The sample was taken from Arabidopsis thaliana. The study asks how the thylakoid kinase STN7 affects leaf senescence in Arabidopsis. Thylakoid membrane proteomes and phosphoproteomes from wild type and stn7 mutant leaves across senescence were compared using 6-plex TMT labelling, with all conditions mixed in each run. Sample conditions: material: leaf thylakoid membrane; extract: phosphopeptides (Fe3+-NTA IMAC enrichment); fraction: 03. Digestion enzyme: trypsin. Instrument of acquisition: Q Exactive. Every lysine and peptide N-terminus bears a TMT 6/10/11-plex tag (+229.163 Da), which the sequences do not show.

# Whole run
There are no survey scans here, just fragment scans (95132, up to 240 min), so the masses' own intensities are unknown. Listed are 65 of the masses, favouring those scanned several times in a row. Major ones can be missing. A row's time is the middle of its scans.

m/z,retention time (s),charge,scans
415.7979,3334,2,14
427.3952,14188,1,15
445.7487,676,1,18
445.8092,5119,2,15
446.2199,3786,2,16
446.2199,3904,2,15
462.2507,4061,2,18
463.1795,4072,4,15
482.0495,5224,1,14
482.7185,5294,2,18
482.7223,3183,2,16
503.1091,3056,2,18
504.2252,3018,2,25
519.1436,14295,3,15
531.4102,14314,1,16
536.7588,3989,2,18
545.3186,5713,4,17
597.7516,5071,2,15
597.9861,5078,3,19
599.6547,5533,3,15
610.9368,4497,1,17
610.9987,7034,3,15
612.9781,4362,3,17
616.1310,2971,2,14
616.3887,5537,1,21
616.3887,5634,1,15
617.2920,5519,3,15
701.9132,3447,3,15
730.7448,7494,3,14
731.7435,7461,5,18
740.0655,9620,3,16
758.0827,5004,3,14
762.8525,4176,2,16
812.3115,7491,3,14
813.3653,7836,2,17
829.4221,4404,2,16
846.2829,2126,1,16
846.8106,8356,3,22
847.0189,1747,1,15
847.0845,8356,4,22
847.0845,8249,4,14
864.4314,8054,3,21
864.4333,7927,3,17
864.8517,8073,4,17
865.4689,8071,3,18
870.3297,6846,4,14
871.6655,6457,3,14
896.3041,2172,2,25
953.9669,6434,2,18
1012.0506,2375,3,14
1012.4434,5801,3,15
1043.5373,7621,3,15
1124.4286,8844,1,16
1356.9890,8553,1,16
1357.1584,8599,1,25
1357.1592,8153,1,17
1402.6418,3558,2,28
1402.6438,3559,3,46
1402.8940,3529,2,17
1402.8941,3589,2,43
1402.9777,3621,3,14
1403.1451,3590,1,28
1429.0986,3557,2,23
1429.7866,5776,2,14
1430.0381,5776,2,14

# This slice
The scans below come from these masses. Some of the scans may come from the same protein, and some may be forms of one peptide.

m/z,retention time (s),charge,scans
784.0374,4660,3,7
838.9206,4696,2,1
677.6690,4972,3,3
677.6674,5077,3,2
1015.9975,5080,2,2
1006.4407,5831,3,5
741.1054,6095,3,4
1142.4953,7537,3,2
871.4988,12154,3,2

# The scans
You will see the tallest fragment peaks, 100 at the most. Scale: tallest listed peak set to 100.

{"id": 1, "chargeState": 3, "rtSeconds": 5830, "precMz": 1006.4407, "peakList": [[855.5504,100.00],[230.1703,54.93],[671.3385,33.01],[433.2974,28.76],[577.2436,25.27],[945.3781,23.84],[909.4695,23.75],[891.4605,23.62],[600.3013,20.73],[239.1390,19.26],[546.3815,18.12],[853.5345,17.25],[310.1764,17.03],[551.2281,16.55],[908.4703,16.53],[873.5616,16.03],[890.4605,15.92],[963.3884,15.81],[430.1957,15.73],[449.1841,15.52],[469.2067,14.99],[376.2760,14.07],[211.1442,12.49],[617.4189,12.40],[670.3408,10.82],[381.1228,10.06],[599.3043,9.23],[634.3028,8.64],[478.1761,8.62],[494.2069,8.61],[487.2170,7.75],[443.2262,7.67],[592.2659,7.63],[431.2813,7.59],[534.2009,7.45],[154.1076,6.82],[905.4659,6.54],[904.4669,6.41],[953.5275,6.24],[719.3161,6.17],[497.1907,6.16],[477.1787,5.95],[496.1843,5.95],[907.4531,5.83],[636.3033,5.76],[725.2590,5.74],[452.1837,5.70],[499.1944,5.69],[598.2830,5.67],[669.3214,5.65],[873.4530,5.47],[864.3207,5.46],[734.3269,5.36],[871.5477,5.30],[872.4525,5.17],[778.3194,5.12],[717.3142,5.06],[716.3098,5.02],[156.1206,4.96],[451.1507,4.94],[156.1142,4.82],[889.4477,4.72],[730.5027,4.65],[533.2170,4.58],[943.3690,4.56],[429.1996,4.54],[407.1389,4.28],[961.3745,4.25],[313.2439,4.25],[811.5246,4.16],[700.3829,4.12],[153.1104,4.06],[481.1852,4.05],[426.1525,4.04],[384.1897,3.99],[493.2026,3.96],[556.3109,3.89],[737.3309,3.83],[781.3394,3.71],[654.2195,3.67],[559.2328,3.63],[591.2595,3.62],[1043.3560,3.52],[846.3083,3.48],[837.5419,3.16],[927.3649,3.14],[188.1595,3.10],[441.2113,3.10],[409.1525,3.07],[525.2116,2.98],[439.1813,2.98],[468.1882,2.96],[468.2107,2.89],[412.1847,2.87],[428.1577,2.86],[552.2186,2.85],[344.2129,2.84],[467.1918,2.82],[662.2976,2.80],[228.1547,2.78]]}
Interpretation: unidentified

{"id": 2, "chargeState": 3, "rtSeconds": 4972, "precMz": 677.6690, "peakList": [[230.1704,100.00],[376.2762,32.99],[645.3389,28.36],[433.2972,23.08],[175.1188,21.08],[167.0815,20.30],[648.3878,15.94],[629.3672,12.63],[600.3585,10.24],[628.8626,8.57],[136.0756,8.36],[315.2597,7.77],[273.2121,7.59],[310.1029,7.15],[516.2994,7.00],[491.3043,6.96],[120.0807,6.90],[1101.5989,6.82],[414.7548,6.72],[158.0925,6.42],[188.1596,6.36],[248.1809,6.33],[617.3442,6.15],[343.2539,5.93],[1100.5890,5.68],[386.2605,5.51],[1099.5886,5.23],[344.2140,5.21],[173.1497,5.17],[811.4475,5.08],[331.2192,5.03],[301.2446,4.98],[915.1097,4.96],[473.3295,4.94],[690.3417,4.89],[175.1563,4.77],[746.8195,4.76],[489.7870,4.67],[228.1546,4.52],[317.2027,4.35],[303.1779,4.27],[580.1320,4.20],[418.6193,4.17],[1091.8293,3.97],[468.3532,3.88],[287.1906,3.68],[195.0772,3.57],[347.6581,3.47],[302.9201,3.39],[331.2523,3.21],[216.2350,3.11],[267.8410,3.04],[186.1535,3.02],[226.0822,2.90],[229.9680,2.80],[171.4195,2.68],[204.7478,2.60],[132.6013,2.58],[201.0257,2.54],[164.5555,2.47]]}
Interpretation: NATEVPS[Phospho]PDYSQGK
Chance of being right: 98%
Source protein: Calcium-binding EF hand family protein (ATEH1, Q9LM78)
Annotated peaks:
  136.0756 imm Y
  230.1704 whole tag
  344.2140 b1
  376.2762 y1
  433.2972 y2
  516.2994 b3
  617.3442 a4
  645.3389 b4
  648.3878 y4
  811.4475 y5

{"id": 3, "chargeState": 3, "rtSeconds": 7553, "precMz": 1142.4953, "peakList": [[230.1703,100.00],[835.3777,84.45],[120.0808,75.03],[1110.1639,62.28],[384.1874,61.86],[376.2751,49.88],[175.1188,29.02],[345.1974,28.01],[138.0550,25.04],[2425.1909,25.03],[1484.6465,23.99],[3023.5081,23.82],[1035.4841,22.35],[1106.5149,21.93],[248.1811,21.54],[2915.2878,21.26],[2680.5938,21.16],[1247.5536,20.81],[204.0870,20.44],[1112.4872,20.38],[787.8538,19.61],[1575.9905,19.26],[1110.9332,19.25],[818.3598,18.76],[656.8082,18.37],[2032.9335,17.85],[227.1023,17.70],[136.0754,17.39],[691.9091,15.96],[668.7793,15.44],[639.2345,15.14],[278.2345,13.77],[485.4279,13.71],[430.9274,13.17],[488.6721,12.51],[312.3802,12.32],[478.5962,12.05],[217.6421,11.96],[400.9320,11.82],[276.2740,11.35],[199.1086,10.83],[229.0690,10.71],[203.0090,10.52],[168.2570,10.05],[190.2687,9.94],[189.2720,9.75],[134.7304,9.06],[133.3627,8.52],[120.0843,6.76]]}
Interpretation: DNNFDSFSRFDSFNTS[Phospho]EAGAGFSSQPER
Chance of being right: 40%
Other contenders: DNNFDSFSRFDS[Phospho]FNTSEAGAGFSSQPER [25%]; DNNFDSFSRFDSFNT[Phospho]SEAGAGFSSQPER [25%]
Source protein: Calcium-binding EF hand family protein (ATEH1, Q9LM78)
Annotated peaks (first sequence):
  120.0808 imm F
  175.1188 y1
  230.1703 whole tag
  345.1974 b1
  384.1874 y3-17
  656.8082 b9^2+
  787.8538 b11^2+
  835.3777 b5
  1035.4841 y10
  1106.5149 y11

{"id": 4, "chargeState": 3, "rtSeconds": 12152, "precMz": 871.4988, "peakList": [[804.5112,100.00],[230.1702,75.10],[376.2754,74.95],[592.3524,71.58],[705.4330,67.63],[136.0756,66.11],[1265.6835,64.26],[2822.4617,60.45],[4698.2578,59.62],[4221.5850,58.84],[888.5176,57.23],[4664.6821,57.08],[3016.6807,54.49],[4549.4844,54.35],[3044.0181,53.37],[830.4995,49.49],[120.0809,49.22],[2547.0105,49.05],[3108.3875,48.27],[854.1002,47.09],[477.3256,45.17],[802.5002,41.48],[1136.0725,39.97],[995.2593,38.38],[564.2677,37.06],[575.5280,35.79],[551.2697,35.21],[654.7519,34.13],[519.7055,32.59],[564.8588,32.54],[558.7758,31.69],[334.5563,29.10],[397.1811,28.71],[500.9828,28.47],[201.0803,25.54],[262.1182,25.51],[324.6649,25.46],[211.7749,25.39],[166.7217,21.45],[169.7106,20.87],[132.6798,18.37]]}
Interpretation: YPGGLLGYVDIGINFVIDTK
Chance of being right: 90%
Source protein: Phospholipase A1-IIdelta (At2g42690, Q9SJI7)
Annotated peaks:
  120.0809 imm F
  136.0756 imm Y
  230.1702 whole tag
  376.2754 y1
  477.3256 y2
  592.3524 y3
  705.4330 y4
  802.5002 a6
  804.5112 y5
  830.4995 b6

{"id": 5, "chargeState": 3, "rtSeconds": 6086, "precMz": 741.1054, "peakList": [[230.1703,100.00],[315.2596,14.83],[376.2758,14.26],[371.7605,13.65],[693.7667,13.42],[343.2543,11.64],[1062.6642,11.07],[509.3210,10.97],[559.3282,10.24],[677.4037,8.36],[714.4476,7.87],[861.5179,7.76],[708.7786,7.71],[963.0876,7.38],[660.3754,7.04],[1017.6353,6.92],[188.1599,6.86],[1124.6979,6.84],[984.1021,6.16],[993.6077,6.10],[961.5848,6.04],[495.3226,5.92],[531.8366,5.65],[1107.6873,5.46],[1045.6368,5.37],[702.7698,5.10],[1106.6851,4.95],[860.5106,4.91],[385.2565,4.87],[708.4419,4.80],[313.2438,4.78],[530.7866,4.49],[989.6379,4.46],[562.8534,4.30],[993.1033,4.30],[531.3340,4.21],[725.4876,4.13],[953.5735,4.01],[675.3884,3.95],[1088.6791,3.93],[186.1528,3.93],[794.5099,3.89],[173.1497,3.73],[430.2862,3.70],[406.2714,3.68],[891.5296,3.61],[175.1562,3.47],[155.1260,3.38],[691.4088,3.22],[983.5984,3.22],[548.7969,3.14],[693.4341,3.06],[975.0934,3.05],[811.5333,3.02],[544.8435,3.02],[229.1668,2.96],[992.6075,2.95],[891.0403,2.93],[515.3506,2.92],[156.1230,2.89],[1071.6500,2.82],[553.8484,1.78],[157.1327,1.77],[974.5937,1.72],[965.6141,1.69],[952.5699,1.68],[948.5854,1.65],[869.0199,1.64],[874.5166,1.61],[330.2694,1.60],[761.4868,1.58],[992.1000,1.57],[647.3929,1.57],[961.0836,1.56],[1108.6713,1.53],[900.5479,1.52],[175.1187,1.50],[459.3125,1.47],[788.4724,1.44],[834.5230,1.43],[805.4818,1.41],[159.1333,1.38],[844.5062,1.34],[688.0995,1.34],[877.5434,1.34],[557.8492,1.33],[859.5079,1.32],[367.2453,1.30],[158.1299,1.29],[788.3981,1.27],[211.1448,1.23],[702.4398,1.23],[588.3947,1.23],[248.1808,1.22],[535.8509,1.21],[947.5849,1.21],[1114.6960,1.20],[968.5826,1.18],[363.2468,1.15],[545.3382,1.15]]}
Interpretation: ISETKPPTS[Phospho]PLRK
Chance of being right: 98%
Source protein: Chaperone protein dnaJ 6 (ATJ6, Q9FL54)
Annotated peaks:
  230.1703 whole tag
  315.2596 a1
  343.2543 b1
  363.2468 y4-17^2+
  367.2453 int PLR
  371.7605 y4^2+
  376.2758 y1
  406.2714 y5-98^2+
  430.2862 b2
  509.3210 b5^2+
  515.3506 y2-17
  531.3340 a3
  553.8484 y8-98^2+
  557.8492 b6^2+
  559.3282 b3
  660.3754 b4
  675.3884 int SETK
  691.4088 b9-98^2+
  708.4419 p-98^3+
  708.7786 p-98^3+ 13C
  725.4876 y4-17
  811.5333 y5-98
  891.0403 y12-98^2+
  989.6379 a5
  1017.6353 b5
  1106.6851 y8-98
  1107.6873 y8-98 13C
  1114.6960 b6

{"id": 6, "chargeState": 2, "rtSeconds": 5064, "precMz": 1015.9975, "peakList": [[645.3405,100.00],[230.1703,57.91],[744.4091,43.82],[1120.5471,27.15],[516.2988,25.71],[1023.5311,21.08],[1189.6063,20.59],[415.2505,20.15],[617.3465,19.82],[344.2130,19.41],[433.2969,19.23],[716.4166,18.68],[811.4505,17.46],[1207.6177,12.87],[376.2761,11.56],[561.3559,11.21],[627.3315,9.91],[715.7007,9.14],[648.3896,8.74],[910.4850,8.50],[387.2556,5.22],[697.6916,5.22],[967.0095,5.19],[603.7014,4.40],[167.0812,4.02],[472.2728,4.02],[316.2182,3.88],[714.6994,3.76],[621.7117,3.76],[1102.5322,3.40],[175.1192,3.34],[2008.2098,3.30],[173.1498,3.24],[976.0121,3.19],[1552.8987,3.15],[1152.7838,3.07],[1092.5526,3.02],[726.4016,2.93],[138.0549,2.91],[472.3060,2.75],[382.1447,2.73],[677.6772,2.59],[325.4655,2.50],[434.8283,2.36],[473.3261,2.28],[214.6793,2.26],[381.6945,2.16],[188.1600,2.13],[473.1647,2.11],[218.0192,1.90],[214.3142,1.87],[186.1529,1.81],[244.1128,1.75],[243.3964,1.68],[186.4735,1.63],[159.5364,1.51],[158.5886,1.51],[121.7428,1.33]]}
The same neutral mass as scan 2, at another charge, but 2 min later. Shared peaks include scan 2's b1, b3, b4, y1, y2, y4 and y5.
Interpretation: NATEVPS[Phospho]PDYSQGK
Chance of being right: 99%
Source protein: Calcium-binding EF hand family protein (ATEH1, Q9LM78)
Annotated peaks:
  230.1703 whole tag
  316.2182 a1
  344.2130 b1
  376.2761 y1
  387.2556 a2
  415.2505 b2
  433.2969 y2
  516.2988 b3
  561.3559 y3
  617.3465 a4
  627.3315 b4-18
  645.3405 b4
  648.3896 y4
  716.4166 a5
  726.4016 b5-18
  744.4091 b5
  811.4505 y5
  910.4850 b7-98
  967.0095 p-98^2+
  1023.5311 y7
  1092.5526 y8-98
  1189.6063 y9-98

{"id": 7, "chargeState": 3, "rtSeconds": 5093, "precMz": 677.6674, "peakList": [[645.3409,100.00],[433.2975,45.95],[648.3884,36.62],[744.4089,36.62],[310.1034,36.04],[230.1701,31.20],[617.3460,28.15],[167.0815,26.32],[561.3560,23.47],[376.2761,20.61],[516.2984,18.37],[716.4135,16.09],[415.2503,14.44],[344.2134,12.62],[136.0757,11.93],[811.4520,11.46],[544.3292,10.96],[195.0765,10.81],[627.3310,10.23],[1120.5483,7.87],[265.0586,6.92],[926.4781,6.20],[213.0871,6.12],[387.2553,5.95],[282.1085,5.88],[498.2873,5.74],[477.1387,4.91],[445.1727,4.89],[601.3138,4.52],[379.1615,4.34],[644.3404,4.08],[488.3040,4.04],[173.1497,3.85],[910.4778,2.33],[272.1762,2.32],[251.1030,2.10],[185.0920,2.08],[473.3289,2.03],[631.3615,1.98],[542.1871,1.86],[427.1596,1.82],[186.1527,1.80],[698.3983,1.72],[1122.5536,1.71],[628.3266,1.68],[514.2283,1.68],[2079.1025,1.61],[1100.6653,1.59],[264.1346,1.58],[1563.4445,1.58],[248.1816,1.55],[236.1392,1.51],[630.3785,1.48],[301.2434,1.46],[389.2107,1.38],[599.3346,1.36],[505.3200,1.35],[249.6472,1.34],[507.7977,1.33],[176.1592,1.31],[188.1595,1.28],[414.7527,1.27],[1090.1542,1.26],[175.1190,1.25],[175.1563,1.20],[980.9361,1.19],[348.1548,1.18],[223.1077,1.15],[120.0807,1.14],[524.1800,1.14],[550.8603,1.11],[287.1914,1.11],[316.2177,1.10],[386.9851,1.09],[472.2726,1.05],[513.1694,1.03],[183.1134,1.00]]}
Same neutral mass as scan 6, at another charge and at about the same time. The peaks in common include that scan's b3, b4, b5, y1, y2, y3, y4 and y5.
Interpretation: NATEVPS[Phospho]PDYSQGK
Chance of being right: 99%
Source protein: Calcium-binding EF hand family protein (ATEH1, Q9LM78)
Annotated peaks:
  136.0757 imm Y
  185.0920 int PD-28
  213.0871 int PD
  223.1077 int YS-28
  230.1701 whole tag
  251.1030 int YS
  265.0586 int PS[Phospho]
  316.2177 a1
  344.2134 b1
  376.2761 y1
  379.1615 int YSQ
  387.2553 a2
  415.2503 b2
  433.2975 y2
  477.1387 int PS[Phospho]PD
  488.3040 a3
  498.2873 b3-18
  516.2984 b3
  544.3292 y3-17
  561.3560 y3
  617.3460 a4
  627.3310 b4-18
  630.3785 y4-18
  631.3615 y4-17
  645.3409 b4
  648.3884 y4
  716.4135 a5
  744.4089 b5
  811.4520 y5
  910.4778 b7-98
  926.4781 y6
  1122.5536 b9-98

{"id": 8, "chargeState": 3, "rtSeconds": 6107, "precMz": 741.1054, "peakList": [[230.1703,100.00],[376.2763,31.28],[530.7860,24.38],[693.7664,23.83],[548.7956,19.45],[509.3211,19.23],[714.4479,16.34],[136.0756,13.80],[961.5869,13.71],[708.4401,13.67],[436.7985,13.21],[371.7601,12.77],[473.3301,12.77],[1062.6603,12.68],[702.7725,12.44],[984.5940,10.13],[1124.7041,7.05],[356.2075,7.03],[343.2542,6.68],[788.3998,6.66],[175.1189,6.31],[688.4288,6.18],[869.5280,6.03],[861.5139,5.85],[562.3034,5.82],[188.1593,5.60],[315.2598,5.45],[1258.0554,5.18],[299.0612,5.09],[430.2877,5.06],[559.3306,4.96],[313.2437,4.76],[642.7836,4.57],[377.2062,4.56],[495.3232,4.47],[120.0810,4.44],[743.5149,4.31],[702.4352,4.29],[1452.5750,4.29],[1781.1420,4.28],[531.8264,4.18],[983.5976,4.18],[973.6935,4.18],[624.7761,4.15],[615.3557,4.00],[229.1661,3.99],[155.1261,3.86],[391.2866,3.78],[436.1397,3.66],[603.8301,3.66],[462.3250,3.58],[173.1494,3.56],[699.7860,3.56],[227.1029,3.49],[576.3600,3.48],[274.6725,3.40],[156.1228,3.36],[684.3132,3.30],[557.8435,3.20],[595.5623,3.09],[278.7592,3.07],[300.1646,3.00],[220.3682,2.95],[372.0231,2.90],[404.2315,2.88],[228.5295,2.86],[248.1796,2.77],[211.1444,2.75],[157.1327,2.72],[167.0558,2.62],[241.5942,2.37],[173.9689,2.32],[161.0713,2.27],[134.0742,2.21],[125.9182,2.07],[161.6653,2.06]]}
The same precursor as scan 5 and at about the same time. The peaks in common include scan 5's b1, b2, b3, b5^2+, b6^2+, y1 and y4^2+.
Interpretation: ISETKPPTS[Phospho]PLRK
Chance of being right: 75%
Other contenders: ISETKPPT[Phospho]SPLRK [20%]; ISET[Phospho]KPPTSPLRK [5%]
Source protein: Chaperone protein dnaJ 6 (ATJ6, Q9FL54)
Annotated peaks (first sequence):
  230.1703 whole tag
  315.2598 a1
  343.2542 b1
  371.7601 y4^2+
  376.2763 y1
  430.2877 b2
  509.3211 b5^2+
  557.8435 b6^2+
  559.3306 b3
  708.4401 p-98^3+

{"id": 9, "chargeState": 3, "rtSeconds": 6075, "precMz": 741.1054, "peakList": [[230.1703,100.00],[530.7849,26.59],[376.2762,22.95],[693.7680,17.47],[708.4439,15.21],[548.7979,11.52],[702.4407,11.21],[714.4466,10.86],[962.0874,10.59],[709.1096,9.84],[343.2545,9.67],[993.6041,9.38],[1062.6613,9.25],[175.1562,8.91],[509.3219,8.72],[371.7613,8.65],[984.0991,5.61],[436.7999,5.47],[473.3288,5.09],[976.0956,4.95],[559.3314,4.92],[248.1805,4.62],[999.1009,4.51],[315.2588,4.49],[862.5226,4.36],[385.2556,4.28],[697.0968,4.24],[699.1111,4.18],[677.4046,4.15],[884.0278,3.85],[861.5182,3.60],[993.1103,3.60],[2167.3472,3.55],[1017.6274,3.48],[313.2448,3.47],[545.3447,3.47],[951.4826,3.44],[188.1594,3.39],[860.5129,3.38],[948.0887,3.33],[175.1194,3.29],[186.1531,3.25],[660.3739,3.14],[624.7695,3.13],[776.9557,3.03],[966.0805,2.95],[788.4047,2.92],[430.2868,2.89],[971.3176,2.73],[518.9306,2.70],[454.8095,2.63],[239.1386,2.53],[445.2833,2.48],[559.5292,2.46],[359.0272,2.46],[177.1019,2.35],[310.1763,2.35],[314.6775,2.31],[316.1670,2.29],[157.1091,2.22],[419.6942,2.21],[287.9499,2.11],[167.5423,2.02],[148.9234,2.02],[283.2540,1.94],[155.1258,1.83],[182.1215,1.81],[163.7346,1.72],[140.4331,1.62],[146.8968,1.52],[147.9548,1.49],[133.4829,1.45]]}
Same precursor as scan 5 and at about the same time. The peaks in common include that scan's b1, b2, b3, b4, b5, b5^2+, y1 and y4^2+.
Interpretation: ISETKPPTS[Phospho]PLRK
Chance of being right: 75%
Other contenders: ISETKPPT[Phospho]SPLRK [25%]
Source protein: Chaperone protein dnaJ 6 (ATJ6, Q9FL54)
Annotated peaks (first sequence):
  230.1703 whole tag
  315.2588 a1
  343.2545 b1
  371.7613 y4^2+
  376.2762 y1
  430.2868 b2
  509.3219 b5^2+
  559.3314 b3
  660.3739 b4
  708.4439 p-98^3+
  1017.6274 b5

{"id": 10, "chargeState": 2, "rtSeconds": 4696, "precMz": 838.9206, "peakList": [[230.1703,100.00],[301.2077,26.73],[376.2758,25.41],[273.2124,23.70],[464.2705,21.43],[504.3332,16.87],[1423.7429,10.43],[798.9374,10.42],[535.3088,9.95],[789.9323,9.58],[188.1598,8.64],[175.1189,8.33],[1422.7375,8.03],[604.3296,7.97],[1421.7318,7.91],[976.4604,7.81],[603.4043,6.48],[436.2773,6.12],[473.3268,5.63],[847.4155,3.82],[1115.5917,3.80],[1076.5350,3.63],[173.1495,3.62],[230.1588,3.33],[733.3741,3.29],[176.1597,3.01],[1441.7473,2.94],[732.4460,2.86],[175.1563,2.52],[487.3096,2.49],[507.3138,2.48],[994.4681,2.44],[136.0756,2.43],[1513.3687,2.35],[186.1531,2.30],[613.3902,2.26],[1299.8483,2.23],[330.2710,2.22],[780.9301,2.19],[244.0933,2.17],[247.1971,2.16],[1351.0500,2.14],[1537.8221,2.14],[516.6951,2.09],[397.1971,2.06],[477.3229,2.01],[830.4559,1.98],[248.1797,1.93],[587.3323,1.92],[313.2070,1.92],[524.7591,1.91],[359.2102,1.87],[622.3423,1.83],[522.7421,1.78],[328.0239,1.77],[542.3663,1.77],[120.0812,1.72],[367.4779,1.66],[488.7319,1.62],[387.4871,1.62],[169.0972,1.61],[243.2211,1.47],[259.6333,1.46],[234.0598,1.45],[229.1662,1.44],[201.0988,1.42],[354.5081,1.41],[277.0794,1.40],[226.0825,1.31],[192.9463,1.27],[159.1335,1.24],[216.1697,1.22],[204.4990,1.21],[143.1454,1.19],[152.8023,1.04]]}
Interpretation: AYAS[Phospho]ENEVQK
Chance of being right: 99%
Source protein: AT4G01670 protein (At4g01670, Q8GXD3)
Annotated peaks:
  136.0756 imm Y
  226.0825 int EN-18
  230.1703 whole tag
  244.0933 int EN
  273.2124 a1
  301.2077 b1
  376.2758 y1
  436.2773 a2
  464.2705 b2
  487.3096 y2-17
  504.3332 y2
  507.3138 a3
  535.3088 b3
  603.4043 y3
  604.3296 b4-98
  732.4460 y4
  733.3741 b5-98
  789.9323 p-98^2+
  847.4155 b6-98
  976.4604 b7-98
  1115.5917 y8-98

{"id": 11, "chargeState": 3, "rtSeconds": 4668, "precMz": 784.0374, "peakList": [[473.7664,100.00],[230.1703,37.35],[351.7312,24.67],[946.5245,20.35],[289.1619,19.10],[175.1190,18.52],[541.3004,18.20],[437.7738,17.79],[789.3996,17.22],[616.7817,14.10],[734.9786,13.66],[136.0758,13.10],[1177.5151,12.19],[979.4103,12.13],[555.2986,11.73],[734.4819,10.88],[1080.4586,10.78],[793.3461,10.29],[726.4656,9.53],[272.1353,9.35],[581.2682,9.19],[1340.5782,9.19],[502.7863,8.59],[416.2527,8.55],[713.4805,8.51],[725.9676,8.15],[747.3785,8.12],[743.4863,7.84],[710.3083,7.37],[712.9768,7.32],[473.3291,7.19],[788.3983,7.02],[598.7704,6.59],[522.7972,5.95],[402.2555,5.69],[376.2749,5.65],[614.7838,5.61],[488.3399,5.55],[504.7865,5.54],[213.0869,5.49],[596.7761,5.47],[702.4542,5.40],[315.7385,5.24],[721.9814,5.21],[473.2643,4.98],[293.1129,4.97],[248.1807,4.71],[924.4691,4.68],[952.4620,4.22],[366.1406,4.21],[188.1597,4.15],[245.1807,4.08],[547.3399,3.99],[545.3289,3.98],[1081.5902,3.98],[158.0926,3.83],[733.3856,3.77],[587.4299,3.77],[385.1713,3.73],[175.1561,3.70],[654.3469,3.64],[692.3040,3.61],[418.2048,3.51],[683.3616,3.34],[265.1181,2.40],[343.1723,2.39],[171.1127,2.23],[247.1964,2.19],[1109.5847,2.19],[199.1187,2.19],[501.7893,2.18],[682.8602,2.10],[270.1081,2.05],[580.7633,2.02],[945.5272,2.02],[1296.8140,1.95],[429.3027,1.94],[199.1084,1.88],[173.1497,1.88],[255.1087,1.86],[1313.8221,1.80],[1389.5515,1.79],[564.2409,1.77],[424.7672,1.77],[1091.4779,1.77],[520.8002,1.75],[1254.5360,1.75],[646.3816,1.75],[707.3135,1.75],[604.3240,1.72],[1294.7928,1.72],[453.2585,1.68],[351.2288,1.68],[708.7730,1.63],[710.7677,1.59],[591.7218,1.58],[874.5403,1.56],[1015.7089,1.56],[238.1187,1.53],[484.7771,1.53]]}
Interpretation: KDEDYPTGEM[Oxidation]EYENR
Chance of being right: 99%
Source protein: Serine protease SPPA, chloroplastic (SPPA, Q9C9C0)
Annotated peaks:
  136.0758 imm Y
  158.0926 y1-17
  175.1190 y1
  230.1703 whole tag
  272.1353 y2-17
  289.1619 y2
  351.7312 b2^2+
  385.1713 int PTGE
  416.2527 b3^2+
  418.2048 y3
  473.7664 b4^2+
  555.2986 b5^2+
  564.2409 y4-17
  581.2682 y4
  587.4299 b1
  654.3469 b7^2+
  682.8602 b8^2+
  683.3616 b8^2+ 13C
  692.3040 y5-18
  702.4542 b2
  710.3083 y5
  747.3785 b9^2+
  793.3461 y6-64
  946.5245 b4
  979.4103 y8-64
  1080.4586 y9-64
  1081.5902 a5
  1109.5847 b5
  1177.5151 y10-64
  1340.5782 y11-64

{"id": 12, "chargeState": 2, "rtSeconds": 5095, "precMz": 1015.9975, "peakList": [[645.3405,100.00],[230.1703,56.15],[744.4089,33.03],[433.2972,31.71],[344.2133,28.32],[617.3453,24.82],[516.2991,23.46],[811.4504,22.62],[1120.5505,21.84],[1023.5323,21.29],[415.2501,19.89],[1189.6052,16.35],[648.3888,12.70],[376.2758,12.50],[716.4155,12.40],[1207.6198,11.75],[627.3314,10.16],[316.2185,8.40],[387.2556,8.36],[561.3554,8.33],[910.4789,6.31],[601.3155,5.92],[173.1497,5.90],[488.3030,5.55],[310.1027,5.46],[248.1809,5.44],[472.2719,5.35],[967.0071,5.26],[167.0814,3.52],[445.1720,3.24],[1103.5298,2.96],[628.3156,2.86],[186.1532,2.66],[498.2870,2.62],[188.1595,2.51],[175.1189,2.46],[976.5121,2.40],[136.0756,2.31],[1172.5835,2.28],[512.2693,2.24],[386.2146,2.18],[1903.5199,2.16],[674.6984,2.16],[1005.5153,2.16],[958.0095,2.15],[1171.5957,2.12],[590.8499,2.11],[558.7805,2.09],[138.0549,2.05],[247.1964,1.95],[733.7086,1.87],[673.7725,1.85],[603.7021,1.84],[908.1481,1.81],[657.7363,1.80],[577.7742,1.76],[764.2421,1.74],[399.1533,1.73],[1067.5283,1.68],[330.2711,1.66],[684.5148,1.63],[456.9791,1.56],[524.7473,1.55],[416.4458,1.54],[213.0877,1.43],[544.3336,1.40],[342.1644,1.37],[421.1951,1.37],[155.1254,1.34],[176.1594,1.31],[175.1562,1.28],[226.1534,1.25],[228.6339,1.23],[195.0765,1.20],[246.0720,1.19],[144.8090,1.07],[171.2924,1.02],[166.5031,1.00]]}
Same precursor as scan 6. Recurring here: that scan's b4, b5, y1, y2, y3, y4, y5 and y7.
Interpretation: NATEVPS[Phospho]PDYSQGK
Chance of being right: 99%
Source protein: Calcium-binding EF hand family protein (ATEH1, Q9LM78)
Annotated peaks:
  136.0756 imm Y
  213.0877 int PD
  230.1703 whole tag
  316.2185 a1
  344.2133 b1
  376.2758 y1
  387.2556 a2
  415.2501 b2
  433.2972 y2
  488.3030 a3
  498.2870 b3-18
  512.2693 y7^2+
  516.2991 b3
  544.3336 y3-17
  561.3554 y3
  617.3453 a4
  627.3314 b4-18
  628.3156 b4-17
  645.3405 b4
  648.3888 y4
  716.4155 a5
  744.4089 b5
  811.4504 y5
  910.4789 b7-98
  967.0071 p-98^2+
  1005.5153 y7-18
  1023.5323 y7
  1189.6052 y9-98

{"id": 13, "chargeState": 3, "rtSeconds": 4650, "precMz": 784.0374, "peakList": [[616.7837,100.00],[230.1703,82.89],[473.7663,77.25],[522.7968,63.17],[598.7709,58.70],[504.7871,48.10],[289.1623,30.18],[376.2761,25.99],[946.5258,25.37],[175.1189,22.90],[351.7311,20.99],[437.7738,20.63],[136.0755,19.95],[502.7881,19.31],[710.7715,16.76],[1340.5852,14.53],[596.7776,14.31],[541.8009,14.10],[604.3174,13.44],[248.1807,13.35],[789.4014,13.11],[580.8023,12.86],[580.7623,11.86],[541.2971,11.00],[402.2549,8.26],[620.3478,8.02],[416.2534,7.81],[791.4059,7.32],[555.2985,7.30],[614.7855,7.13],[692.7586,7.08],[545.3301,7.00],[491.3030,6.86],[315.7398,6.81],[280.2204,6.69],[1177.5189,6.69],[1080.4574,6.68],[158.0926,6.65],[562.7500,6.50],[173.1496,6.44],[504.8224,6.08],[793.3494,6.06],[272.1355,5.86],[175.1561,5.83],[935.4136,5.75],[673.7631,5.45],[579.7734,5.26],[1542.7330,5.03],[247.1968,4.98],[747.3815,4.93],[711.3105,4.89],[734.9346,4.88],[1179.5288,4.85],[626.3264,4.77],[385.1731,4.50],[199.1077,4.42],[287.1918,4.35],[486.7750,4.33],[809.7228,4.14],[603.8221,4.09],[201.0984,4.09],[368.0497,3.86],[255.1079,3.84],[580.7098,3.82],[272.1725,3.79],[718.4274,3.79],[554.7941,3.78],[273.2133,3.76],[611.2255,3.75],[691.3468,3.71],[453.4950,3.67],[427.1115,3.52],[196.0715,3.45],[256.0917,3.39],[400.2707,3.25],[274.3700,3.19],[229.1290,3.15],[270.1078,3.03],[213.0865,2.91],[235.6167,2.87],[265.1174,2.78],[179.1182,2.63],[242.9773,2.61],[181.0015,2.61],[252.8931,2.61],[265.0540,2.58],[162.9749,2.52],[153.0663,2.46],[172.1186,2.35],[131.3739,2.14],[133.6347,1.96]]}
The same precursor as scan 11 and at about the same time. Recurring here: scan 11's b2^2+, b3^2+, b4, b4^2+, b5^2+, b9^2+, y1 and y2.
Interpretation: KDEDYPTGEM[Oxidation]EYENR
Chance of being right: 99%
Source protein: Serine protease SPPA, chloroplastic (SPPA, Q9C9C0)
Annotated peaks:
  136.0755 imm Y
  158.0926 y1-17
  175.1189 y1
  230.1703 whole tag
  272.1355 y2-17
  289.1623 y2
  351.7311 b2^2+
  385.1731 int PTGE
  416.2534 b3^2+
  473.7663 b4^2+
  555.2985 b5^2+
  603.8221 b6^2+
  747.3815 b9^2+
  793.3494 y6-64
  946.5258 b4
  1080.4574 y9-64
  1177.5189 y10-64
  1340.5852 y11-64

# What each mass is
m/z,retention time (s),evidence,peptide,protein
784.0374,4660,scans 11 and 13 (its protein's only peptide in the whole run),KDEDYPTGEM[Oxidation]EYENR,SPPA (rests on one peptide)
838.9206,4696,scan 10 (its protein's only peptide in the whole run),AYAS[Phospho]ENEVQK,AT4G01670 protein (Q8GXD3) (rests on one peptide)
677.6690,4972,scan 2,NATEVPS[Phospho]PDYSQGK,ATEH1
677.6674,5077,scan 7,NATEVPS[Phospho]PDYSQGK,ATEH1
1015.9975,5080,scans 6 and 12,NATEVPS[Phospho]PDYSQGK,ATEH1
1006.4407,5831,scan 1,no label,-
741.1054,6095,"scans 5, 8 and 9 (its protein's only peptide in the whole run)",ISETKPPTS[Phospho]PLRK,ATJ6 (rests on one peptide)
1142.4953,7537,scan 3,DNNFDSFSRFDSFNTS[Phospho]EAGAGFSSQPER (site uncertain),ATEH1
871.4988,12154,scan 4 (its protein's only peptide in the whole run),YPGGLLGYVDIGINFVIDTK,At2g42690 (rests on one peptide)

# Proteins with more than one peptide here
- Scans 2, 3, 6, 7 and 12: 2 peptides of Calcium-binding EF hand family protein (ATEH1, Q9LM78). These scans cover residues 782-795 and 889-916 of its 1019 residues.